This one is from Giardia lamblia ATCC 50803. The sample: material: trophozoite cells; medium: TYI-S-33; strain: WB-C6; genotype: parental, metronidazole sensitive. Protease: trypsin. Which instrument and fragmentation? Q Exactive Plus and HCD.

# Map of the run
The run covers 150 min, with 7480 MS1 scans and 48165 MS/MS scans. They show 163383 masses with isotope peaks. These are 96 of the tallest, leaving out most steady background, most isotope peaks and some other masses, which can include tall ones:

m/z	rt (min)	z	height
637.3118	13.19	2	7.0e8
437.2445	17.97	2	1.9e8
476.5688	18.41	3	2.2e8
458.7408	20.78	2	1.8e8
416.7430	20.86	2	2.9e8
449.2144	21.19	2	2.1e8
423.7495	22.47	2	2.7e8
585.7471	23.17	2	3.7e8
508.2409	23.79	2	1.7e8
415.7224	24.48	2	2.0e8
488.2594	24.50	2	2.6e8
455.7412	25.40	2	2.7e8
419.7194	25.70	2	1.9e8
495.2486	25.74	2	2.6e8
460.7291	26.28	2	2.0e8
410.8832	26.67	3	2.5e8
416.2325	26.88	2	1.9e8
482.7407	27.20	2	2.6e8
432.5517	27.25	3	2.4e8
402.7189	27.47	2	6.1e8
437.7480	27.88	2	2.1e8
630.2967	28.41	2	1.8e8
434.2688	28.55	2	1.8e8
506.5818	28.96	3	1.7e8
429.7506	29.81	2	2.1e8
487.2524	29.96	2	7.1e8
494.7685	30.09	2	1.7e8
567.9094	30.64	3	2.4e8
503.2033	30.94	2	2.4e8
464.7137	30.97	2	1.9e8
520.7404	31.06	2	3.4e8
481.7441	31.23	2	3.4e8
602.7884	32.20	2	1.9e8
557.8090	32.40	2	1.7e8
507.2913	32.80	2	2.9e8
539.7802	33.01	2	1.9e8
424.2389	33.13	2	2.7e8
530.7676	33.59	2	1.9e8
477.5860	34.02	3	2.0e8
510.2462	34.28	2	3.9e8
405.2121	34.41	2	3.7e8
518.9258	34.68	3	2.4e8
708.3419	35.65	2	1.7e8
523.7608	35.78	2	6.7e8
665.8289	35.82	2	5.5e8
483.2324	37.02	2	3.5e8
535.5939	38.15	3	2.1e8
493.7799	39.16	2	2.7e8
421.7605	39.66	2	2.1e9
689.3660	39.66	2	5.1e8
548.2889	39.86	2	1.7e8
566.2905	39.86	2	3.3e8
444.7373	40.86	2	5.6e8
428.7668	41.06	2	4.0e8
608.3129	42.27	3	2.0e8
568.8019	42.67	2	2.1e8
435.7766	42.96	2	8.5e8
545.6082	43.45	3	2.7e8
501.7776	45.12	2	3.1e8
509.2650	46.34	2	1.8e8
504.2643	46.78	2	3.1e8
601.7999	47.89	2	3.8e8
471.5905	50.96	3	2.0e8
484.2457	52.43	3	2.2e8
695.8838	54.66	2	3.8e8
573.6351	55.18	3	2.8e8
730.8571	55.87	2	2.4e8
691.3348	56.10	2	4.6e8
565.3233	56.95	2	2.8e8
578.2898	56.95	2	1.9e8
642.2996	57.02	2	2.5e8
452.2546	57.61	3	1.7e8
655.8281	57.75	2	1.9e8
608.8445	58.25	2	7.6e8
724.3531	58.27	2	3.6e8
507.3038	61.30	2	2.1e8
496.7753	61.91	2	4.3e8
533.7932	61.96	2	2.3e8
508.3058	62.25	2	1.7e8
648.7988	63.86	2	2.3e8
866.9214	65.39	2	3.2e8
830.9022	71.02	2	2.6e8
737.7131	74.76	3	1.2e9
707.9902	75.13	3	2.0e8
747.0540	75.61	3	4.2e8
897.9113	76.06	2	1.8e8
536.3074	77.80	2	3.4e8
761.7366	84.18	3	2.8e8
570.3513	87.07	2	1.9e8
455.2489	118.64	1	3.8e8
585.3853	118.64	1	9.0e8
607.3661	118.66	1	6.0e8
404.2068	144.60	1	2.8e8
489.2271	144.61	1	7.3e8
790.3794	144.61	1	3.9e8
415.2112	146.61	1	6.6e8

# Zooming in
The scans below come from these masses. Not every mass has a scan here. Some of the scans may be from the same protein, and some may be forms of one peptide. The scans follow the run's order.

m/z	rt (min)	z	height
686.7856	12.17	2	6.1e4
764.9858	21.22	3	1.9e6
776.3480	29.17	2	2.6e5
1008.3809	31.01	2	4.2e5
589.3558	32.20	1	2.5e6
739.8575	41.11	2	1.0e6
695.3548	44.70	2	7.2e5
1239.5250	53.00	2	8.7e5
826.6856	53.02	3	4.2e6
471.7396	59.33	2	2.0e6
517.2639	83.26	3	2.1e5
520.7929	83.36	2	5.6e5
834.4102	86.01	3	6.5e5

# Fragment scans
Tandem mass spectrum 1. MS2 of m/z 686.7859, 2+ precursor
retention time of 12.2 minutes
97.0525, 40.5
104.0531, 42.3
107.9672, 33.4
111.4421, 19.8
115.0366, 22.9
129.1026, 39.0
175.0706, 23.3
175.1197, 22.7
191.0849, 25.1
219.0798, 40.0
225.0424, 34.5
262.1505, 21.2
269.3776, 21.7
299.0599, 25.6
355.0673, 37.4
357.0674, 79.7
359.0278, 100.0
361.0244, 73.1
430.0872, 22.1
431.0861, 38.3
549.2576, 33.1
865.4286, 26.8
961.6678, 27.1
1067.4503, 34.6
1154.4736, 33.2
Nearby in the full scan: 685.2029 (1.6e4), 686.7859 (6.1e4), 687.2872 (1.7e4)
Fragment annotation: y1 +R 175.1197, y2 +S 262.1505, y5 +ASE 549.2576, y10 1067.4503, y11 +S 1154.4736, b2 +MS 219.0798, a2 191.0849, M immonium 104.0531
Likeliest peptide: MSSSDSTQASESR
How sure: 0.85
Other candidates: something unlisted, probability 0.15

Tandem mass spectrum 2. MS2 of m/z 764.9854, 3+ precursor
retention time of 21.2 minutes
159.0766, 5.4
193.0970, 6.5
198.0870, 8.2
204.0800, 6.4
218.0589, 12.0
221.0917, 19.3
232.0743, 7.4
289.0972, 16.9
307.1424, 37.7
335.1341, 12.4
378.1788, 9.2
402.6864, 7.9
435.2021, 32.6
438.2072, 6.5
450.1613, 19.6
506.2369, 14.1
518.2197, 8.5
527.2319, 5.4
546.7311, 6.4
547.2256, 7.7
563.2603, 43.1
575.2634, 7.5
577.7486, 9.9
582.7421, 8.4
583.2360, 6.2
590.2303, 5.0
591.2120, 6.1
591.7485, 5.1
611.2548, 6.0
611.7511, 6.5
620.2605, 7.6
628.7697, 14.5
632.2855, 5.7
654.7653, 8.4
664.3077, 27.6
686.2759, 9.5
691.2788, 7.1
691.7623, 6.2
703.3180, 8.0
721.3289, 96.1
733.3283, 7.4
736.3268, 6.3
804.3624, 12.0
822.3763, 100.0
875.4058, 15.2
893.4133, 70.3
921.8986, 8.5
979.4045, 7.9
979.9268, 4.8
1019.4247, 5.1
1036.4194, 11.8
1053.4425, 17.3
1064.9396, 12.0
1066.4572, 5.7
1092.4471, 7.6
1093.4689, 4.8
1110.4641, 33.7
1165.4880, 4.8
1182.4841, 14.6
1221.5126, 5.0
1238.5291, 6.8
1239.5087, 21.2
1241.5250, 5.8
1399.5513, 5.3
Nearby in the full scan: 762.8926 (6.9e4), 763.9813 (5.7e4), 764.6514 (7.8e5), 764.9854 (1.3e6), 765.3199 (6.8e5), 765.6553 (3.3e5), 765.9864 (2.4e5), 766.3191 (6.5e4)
Fragment annotation: y2 +C[Carbamidomethyl]K 307.1424, y3 +A 378.1788, y4 +G 435.2021, y5 +A 506.2369, y6 +G 563.2603, y7 +T 664.3077, y8 +G 721.3289, y9 +T 822.3763, y10 +A 893.4133, y11 +C[Carbamidomethyl] 1053.4425, y11^2 527.2319, y12 +G 1110.4641, y14 +GA 1238.5291, y20^2 921.8986, y21^2 +D 979.4045, y22^2 +N 1036.4194, y23^2 +G 1064.9396, b2 +YG 221.0917, b3 +N 335.1341, b4 +D 450.1613, b7 +GTK 736.3268, b12 1182.4841, b12^2 591.7485, b13 +G 1239.5087, b13^2 620.2605, b14 +C[Carbamidomethyl] 1399.5513, y8-H2O 703.3180, y9-H2O 804.3624, y9-H2O^2 402.6864, y10-H2O 875.4058, y10-H2O^2 438.2072, y11-H2O^2 518.2197, y12-H2O 1092.4471, y12-H2O^2 546.7311, b11-H2O^2 547.2256, b12-H2O^2 582.7421, b12-NH3^2 583.2360, b13-H2O^2 611.2548, b14-NH3^2 691.7623, a2 193.0970, int(GT) 159.0766, int(C[Carbamidomethyl]A-CO) 204.0800, int(C[Carbamidomethyl]G) 218.0589, int(C[Carbamidomethyl]A) 232.0743, int(C[Carbamidomethyl]GA) 289.0972, b13-H2O^2 13C 611.7511
Likeliest peptide: YGNDGTKGTC[Carbamidomethyl]GAGC[Carbamidomethyl]ATGTGAGAC[Carbamidomethyl]K at M+1
How sure: 0.90

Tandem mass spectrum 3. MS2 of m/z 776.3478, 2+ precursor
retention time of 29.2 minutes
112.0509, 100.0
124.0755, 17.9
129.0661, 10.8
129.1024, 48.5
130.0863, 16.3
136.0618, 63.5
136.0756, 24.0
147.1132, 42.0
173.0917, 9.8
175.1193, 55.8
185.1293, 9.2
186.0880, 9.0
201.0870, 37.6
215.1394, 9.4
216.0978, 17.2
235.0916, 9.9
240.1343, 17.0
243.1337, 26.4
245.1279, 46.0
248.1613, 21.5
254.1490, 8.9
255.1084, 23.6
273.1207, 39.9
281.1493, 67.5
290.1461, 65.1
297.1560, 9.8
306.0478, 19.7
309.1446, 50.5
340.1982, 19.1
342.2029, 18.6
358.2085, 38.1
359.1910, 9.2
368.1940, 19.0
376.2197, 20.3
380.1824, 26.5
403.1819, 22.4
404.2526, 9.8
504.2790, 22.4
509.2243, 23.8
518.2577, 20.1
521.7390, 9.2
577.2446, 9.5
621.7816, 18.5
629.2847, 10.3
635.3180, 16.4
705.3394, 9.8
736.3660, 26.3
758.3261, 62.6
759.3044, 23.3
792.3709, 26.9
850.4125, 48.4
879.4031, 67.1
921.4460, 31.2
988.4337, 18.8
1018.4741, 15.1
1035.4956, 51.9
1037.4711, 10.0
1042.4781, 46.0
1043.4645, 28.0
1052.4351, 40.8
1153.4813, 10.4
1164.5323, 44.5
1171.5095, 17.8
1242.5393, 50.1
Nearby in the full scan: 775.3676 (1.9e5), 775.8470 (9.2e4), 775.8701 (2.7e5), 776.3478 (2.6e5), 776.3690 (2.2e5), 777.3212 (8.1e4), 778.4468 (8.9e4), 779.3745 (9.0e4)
Fragment annotation: no assignments
Likeliest peptide: not identified
Seems to contain ions of: AGGSLENANTMQQTK/2 at m/z 775.37, with b2 129.0661, y1 147.1132, b3 186.0880, y2 248.1613, b4 273.1207, y3 376.2197, y4 504.2790, b7 629.2847, y5 635.3180, y6 736.3660, y7 850.4125, y8 921.4460, y9 1035.4956, y10 1164.5323

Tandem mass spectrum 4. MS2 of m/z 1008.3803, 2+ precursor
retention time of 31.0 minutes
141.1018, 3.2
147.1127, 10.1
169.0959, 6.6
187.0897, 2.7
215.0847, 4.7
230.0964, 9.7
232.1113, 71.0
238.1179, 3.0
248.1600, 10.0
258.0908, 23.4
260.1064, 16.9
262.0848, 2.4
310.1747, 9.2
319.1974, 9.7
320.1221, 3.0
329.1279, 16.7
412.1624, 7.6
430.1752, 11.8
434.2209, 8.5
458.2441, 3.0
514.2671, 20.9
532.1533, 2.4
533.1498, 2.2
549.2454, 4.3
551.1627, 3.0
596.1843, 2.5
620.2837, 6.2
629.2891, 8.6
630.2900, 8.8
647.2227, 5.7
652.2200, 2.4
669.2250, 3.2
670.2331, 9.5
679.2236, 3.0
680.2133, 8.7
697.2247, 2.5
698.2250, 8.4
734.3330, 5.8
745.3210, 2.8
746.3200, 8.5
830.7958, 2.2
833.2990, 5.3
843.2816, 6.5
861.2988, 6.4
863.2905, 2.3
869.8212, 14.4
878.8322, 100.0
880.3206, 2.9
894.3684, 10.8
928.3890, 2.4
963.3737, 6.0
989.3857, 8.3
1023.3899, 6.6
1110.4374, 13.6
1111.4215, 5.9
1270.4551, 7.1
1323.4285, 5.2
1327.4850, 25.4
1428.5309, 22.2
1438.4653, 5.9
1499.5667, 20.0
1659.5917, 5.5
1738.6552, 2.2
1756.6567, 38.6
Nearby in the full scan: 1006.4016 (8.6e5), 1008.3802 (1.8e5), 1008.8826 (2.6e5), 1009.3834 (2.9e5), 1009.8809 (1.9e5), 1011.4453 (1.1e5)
Fragment annotation: y1 +K 147.1127, y2 +T 248.1600, y3 +A 319.1974, y4 +D 434.2209, y5 +D 549.2454, y6 +A 620.2837, y7 +N 734.3330, y8 +C[Carbamidomethyl] 894.3684, y9 +E 1023.3899, y10 +S 1110.4374, y11 +C[Carbamidomethyl] 1270.4551, y12 +G 1327.4850, y13 +T 1428.5309, y14 +A 1499.5667, y15 +C[Carbamidomethyl] 1659.5917, y16 +P 1756.6567, y16^2 878.8322, b2 +C[Carbamidomethyl]V 260.1064, y16-H2O 1738.6552, y16-H2O^2 869.8212, a2 232.1113, int(PC[Carbamidomethyl]-CO) 230.0964, int(PC[Carbamidomethyl]) 258.0908, int(PC[Carbamidomethyl]A) 329.1279, int(PC[Carbamidomethyl]AT) 430.1752, int(PC[Carbamidomethyl]ATGC[Carbamidomethyl]) 647.2227
Likeliest peptide: C[Carbamidomethyl]VPC[Carbamidomethyl]ATGC[Carbamidomethyl]SEC[Carbamidomethyl]NADDATK
How sure: 0.99

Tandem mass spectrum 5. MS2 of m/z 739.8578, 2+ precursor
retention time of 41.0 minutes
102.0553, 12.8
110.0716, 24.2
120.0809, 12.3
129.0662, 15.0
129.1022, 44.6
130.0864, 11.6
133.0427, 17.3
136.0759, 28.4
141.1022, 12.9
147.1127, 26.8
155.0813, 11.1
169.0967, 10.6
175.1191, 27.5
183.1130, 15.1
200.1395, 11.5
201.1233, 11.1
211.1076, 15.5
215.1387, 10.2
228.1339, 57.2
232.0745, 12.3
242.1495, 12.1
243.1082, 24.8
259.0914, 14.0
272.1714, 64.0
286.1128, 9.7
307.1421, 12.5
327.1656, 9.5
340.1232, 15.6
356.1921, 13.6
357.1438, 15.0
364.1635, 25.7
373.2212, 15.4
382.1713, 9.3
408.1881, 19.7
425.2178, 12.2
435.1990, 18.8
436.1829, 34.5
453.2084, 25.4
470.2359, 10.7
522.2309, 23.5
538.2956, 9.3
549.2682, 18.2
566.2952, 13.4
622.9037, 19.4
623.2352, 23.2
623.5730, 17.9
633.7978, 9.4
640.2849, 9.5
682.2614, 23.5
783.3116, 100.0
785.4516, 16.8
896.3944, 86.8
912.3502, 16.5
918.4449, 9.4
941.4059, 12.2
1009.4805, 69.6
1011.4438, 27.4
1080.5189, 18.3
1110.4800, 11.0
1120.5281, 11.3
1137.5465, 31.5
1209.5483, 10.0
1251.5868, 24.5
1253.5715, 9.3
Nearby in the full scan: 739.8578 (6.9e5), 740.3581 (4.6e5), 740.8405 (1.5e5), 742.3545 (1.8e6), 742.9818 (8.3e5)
Fragment annotation: y1 +K 147.1127, y2 +C[Carbamidomethyl] 307.1421, y3 +G 364.1635, y4 +A 435.1990, y5 +S 522.2309, y6 +C[Carbamidomethyl] 682.2614, y7 +T 783.3116, y8 +I 896.3944, y9 +L 1009.4805, y10 +A 1080.5189, y11 +G 1137.5465, y12 +N 1251.5868, b2 +LN 228.1339, b5 +NGA 470.2359, y1-H2O 129.1022, y1-NH3 130.0864, y11-NH3 1120.5281, b2-NH3 211.1076, b4-NH3 382.1713, b5-NH3 453.2084, b6-NH3 566.2952, a2 200.1395, int(GA) 129.0662, int(IT) 215.1387, int(GAL) 242.1495, int(NGA) 243.1082, int(NNG) 286.1128, int(NGAL) 356.1921, C(cam) immonium 133.0427
Likeliest peptide: LNNGALITC[Carbamidomethyl]SAGC[Carbamidomethyl]K
How sure: 0.99

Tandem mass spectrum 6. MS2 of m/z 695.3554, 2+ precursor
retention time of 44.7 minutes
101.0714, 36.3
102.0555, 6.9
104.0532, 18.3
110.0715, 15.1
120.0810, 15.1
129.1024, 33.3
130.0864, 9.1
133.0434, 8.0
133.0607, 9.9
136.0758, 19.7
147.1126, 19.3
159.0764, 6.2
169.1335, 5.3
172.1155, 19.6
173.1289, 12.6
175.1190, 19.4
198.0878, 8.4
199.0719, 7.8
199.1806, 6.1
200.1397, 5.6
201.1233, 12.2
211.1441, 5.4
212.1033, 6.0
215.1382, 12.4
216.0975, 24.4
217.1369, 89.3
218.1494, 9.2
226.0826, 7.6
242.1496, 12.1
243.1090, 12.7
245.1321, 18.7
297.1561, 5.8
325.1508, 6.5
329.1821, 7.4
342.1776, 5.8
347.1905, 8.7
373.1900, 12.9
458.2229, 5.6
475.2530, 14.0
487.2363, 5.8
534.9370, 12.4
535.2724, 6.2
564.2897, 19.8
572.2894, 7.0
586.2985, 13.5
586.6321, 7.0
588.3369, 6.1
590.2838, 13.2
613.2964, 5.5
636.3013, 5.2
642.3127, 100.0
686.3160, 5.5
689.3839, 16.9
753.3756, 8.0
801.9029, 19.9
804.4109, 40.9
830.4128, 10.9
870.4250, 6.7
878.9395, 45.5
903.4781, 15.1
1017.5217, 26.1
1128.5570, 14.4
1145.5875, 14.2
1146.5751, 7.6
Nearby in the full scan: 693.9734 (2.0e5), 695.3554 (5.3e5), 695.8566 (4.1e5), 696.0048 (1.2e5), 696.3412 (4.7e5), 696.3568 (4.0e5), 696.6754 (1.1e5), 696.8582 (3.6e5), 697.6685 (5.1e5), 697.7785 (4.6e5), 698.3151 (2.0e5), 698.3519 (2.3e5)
Fragment annotation: y1 +K 147.1126, y2 +A 218.1494, y3 +E 347.1905, y4 +Q 475.2530, y5 +I 588.3369, y6 +T 689.3839, y7 +D 804.4109, y8 +V 903.4781, y9 +N 1017.5217, y10 +Q 1145.5875, b2 +MI 245.1321, b3 +Q 373.1900, b4 +N 487.2363, b5 +V 586.2985, y1-H2O 129.1024, y1-NH3 130.0864, y2-H2O 200.1397, y2-NH3 201.1233, y3-H2O 329.1821, y4-NH3 458.2229, y10-NH3 1128.5570, y10-H2O^2 564.2897, a2 217.1369, int(TI) 215.1382, int(IQ) 242.1496, int(QN) 243.1090, int(QNV) 342.1776, Q immonium 101.0714, E immonium 102.0555, M immonium 104.0532
Likeliest peptide: MIQNVDTIQEAK
How sure: 0.99

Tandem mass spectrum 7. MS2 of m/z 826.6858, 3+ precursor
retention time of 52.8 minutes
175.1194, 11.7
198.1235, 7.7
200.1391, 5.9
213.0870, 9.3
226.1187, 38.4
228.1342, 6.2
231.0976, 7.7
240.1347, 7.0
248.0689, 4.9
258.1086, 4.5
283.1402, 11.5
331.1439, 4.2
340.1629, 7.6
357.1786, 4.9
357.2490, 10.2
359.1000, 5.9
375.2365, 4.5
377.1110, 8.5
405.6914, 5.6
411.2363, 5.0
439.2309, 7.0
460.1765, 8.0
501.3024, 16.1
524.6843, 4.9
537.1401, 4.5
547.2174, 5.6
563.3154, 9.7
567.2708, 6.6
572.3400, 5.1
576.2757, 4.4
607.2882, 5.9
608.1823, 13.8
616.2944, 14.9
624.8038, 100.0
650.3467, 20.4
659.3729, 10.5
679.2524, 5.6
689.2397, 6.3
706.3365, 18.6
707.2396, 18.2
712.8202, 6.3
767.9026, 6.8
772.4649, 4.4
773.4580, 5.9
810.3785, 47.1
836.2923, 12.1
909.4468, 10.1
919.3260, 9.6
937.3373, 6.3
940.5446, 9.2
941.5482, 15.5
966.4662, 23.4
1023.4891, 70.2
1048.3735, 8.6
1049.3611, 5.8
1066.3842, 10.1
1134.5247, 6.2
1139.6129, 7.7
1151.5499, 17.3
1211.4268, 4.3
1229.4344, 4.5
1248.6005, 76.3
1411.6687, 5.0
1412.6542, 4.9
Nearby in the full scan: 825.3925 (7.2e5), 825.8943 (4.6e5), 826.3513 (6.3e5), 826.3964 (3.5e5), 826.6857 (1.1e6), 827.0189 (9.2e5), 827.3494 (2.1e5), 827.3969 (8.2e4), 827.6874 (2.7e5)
Fragment annotation: y1 +R 175.1194, y3 +TV 375.2365, y5 +ST 563.3154, y6 +S 650.3467, y7 +C[Carbamidomethyl] 810.3785, y7^2 405.6914, y8 +V 909.4468, y9 +G 966.4662, b2 +C[Carbamidomethyl]S 248.0689, b3 +E 377.1110, b4 +C[Carbamidomethyl] 537.1401, b5 +A 608.1823, b3-H2O 359.1000, int(PQN) 340.1629
Likeliest peptide: C[Carbamidomethyl]SEC[Carbamidomethyl]ATATEYPQNGVC[Carbamidomethyl]SSTTVR
How sure: 0.99

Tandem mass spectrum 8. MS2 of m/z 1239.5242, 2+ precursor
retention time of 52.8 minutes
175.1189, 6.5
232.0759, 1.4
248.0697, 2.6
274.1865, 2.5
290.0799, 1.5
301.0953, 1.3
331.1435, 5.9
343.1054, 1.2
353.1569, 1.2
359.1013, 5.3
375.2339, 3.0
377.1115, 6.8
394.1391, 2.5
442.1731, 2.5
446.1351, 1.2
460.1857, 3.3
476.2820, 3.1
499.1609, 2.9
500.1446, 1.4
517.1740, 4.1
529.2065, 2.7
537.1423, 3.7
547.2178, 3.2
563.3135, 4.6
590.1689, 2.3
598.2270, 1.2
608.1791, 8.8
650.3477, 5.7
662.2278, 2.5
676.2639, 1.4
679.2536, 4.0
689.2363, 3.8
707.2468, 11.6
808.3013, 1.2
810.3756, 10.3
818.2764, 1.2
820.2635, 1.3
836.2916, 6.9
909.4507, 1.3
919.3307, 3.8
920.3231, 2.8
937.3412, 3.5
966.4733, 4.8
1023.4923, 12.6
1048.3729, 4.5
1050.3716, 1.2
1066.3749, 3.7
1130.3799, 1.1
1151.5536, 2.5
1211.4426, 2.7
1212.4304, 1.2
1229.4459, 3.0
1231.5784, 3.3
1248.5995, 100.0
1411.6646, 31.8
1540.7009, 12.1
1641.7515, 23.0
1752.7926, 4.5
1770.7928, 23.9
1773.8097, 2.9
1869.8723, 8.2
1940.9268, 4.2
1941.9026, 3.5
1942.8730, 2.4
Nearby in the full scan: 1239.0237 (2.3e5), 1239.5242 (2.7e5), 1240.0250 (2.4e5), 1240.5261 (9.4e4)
The same neutral mass as scan 7, at another charge and at about the same time. Recurring here: scan 7's b5, y1, y3, y5, y6, y7, y8 and y9.
Fragment annotation: y1 +R 175.1189, y2 +V 274.1865, y3 +T 375.2339, y4 +T 476.2820, y5 +S 563.3135, y6 +S 650.3477, y7 +C[Carbamidomethyl] 810.3756, y8 +V 909.4507, y9 +G 966.4733, y18 1941.9026, b2 +C[Carbamidomethyl]S 248.0697, b3 +E 377.1115, b4 +C[Carbamidomethyl] 537.1423, b5 +A 608.1791, y16-NH3 1752.7926, b3-H2O 359.1013, b5-H2O 590.1689
Likeliest peptide: C[Carbamidomethyl]SEC[Carbamidomethyl]ATATEYPQNGVC[Carbamidomethyl]SSTTVR
How sure: 0.99

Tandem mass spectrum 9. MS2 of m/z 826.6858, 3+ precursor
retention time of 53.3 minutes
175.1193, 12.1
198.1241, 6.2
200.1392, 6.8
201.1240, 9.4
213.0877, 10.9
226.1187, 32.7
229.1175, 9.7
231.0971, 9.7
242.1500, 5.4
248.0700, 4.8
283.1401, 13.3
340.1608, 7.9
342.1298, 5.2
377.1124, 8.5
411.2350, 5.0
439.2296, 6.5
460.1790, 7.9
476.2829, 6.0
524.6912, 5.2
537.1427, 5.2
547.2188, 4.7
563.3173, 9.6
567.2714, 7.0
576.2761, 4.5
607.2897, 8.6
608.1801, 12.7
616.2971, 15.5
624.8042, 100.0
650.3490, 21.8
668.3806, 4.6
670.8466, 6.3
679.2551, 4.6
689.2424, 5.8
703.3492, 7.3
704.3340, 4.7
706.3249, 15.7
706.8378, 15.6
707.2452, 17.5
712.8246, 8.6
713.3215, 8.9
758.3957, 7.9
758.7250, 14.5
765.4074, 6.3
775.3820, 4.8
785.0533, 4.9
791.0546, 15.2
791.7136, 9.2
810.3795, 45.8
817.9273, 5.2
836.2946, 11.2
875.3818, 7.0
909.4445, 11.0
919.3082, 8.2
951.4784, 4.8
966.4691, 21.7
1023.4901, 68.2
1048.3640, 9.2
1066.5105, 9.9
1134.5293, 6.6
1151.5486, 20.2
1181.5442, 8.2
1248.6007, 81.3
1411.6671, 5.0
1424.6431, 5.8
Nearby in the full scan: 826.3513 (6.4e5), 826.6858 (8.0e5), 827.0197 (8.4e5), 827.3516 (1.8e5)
The same precursor as scan 7. The peaks in common include scan 7's b4, b5, y1, y5, y6, y7, y8 and y9.
Fragment annotation: y1 +R 175.1193, y4 +TTV 476.2829, y5 +S 563.3173, y6 +S 650.3490, y7 +C[Carbamidomethyl] 810.3795, y8 +V 909.4445, y9 +G 966.4691, b2 +C[Carbamidomethyl]S 248.0700, b3 +E 377.1124, b4 +C[Carbamidomethyl] 537.1427, b5 +A 608.1801
Likeliest peptide: C[Carbamidomethyl]SEC[Carbamidomethyl]ATATEYPQNGVC[Carbamidomethyl]SSTTVR
How sure: 0.99

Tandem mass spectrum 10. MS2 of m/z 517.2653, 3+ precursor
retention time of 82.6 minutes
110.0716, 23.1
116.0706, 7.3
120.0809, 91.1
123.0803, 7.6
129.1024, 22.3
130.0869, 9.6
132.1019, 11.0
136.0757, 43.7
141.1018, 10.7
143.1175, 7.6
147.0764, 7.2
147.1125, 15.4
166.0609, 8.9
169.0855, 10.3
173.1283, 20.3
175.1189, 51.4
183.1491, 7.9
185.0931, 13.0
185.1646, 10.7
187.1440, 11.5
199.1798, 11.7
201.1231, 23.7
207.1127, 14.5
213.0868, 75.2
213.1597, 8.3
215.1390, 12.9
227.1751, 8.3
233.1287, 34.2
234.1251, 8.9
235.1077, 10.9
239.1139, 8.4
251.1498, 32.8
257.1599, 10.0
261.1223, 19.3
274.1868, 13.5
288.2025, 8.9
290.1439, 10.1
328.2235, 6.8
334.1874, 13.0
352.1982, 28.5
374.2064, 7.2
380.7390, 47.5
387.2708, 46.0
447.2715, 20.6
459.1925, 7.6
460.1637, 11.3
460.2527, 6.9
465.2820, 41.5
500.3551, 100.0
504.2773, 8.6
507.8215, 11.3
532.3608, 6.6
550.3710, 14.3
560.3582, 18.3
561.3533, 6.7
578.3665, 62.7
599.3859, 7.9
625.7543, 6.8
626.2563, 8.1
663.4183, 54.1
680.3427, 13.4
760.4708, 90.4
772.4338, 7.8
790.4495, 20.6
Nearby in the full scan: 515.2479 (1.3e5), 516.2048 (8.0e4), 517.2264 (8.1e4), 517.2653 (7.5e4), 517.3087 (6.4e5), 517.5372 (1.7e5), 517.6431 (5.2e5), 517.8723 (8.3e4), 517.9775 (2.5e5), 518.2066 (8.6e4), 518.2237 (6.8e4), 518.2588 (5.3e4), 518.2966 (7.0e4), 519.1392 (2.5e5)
Fragment annotation: no assignments
Likeliest peptide: none found

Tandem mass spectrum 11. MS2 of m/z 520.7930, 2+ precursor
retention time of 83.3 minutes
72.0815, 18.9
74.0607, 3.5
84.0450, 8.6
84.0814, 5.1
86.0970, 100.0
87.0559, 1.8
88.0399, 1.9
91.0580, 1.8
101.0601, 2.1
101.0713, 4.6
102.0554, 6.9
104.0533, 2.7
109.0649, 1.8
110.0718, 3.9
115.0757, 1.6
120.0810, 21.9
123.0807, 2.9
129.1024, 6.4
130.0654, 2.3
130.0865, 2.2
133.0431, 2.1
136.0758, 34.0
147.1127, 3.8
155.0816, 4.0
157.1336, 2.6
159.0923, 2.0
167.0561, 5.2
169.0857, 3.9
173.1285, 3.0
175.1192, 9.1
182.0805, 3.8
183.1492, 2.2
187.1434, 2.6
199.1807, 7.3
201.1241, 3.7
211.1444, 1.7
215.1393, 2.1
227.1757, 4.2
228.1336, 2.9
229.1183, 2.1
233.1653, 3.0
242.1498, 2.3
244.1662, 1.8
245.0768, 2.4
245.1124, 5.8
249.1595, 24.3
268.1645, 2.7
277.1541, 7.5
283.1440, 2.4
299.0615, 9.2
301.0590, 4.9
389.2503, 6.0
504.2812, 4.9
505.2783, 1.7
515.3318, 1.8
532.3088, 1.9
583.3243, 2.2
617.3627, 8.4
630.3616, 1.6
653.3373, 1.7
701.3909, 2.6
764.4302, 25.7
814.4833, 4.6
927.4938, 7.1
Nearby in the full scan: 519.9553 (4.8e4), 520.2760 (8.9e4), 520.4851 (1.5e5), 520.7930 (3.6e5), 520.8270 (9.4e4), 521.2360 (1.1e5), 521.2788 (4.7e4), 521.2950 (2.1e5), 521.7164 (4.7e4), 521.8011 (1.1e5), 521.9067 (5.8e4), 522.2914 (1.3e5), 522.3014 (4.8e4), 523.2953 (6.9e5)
Fragment annotation: y1 +R 175.1192, y3 +TL 389.2503, y4 +D 504.2812, y5 +L 617.3627, y6 +F 764.4302, y7 +Y 927.4938, b2 +IY 277.1541, a2 249.1595, int(TL-CO) 187.1434, int(LD-CO) 201.1241, int(TL) 215.1393, int(LD) 229.1183, T immonium 74.0607, L/I immonium 86.0970, D immonium 88.0399, F immonium 120.0810, Y immonium 136.0758
Likeliest peptide: IYFLDTLR
How sure: 0.99

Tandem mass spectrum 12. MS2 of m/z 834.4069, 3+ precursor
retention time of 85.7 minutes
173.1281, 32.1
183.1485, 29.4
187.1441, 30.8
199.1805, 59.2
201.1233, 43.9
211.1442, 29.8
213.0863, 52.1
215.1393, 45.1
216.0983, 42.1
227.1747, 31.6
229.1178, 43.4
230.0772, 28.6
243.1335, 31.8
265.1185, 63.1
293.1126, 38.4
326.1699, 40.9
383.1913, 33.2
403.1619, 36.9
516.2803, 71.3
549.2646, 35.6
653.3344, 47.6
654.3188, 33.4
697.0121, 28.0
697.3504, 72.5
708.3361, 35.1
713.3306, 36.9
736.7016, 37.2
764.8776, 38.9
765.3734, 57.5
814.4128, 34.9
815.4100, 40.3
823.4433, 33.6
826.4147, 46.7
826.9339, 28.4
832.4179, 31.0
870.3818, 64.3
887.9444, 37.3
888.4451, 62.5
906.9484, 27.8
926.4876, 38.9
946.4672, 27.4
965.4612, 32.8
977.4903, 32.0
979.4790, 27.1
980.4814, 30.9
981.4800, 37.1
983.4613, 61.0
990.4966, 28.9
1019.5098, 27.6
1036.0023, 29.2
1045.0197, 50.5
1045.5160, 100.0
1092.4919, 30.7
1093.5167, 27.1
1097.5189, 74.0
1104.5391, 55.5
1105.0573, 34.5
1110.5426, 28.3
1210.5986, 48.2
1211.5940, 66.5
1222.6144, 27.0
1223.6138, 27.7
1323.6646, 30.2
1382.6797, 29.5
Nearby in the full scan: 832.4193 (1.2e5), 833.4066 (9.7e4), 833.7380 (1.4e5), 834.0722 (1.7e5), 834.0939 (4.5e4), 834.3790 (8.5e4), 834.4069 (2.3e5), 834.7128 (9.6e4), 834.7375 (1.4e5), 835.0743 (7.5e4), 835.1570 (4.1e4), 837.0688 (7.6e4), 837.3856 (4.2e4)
Fragment annotation: y5 516.2803, y6 +H 653.3344, y8 +AV 823.4433, y9 +C[Carbamidomethyl] 983.4613, y11 +GG 1097.5189, y11^2 549.2646, y12 +I 1210.5986, y14 +AT 1382.6797, y22^2 1104.5391, y22^3 736.7016, b2 +YE 293.1126, y9-H2O 965.4612, a2 265.1185, int(PDL) 326.1699, y12 13C 1211.5940
Likeliest peptide: YEPDLAC[Carbamidomethyl]GVIATIGGC[Carbamidomethyl]AVHPSGQK at M+1
How sure: 0.90

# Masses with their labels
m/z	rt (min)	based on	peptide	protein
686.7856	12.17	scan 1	MSSSDSTQASESR	WD40 repeat protein (A8BS78)
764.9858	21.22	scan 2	YGNDGTKGTC[Carbamidomethyl]GAGC[Carbamidomethyl]ATGTGAGAC[Carbamidomethyl]K at M+1	-
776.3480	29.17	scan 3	unlabelled	-
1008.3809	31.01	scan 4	C[Carbamidomethyl]VPC[Carbamidomethyl]ATGC[Carbamidomethyl]SEC[Carbamidomethyl]NADDATK	VSP with INR (A0A644F129)
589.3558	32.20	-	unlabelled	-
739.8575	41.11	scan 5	LNNGALITC[Carbamidomethyl]SAGC[Carbamidomethyl]K	VSP with INR (A0A644F129)
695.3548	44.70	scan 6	MIQNVDTIQEAK	WD40 repeat protein (A8BS78)
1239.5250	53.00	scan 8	C[Carbamidomethyl]SEC[Carbamidomethyl]ATATEYPQNGVC[Carbamidomethyl]SSTTVR	VSP with INR (A0A644F129)
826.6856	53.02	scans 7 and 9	C[Carbamidomethyl]SEC[Carbamidomethyl]ATATEYPQNGVC[Carbamidomethyl]SSTTVR	VSP with INR (A0A644F129)
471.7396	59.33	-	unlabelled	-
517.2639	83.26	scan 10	unlabelled	-
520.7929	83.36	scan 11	IYFLDTLR	WD40 repeat protein (A8BS78)
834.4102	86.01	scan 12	YEPDLAC[Carbamidomethyl]GVIATIGGC[Carbamidomethyl]AVHPSGQK at M+1	WD40 repeat protein (A8BS78)

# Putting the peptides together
- Scans 1, 6, 11 and 12: 4 peptides of WD40 repeat protein (GL50803_0016264, A8BS78). These scans cover residues 8-31, 201-213, 330-341 and 709-716 of its 1041 residues.
- Scans 4, 5, 7, 8 and 9: 3 peptides of VSP with INR (GL50803_00113450, A0A644F129). These scans cover residues 482-503, 563-576 and 601-618 of its 709 residues.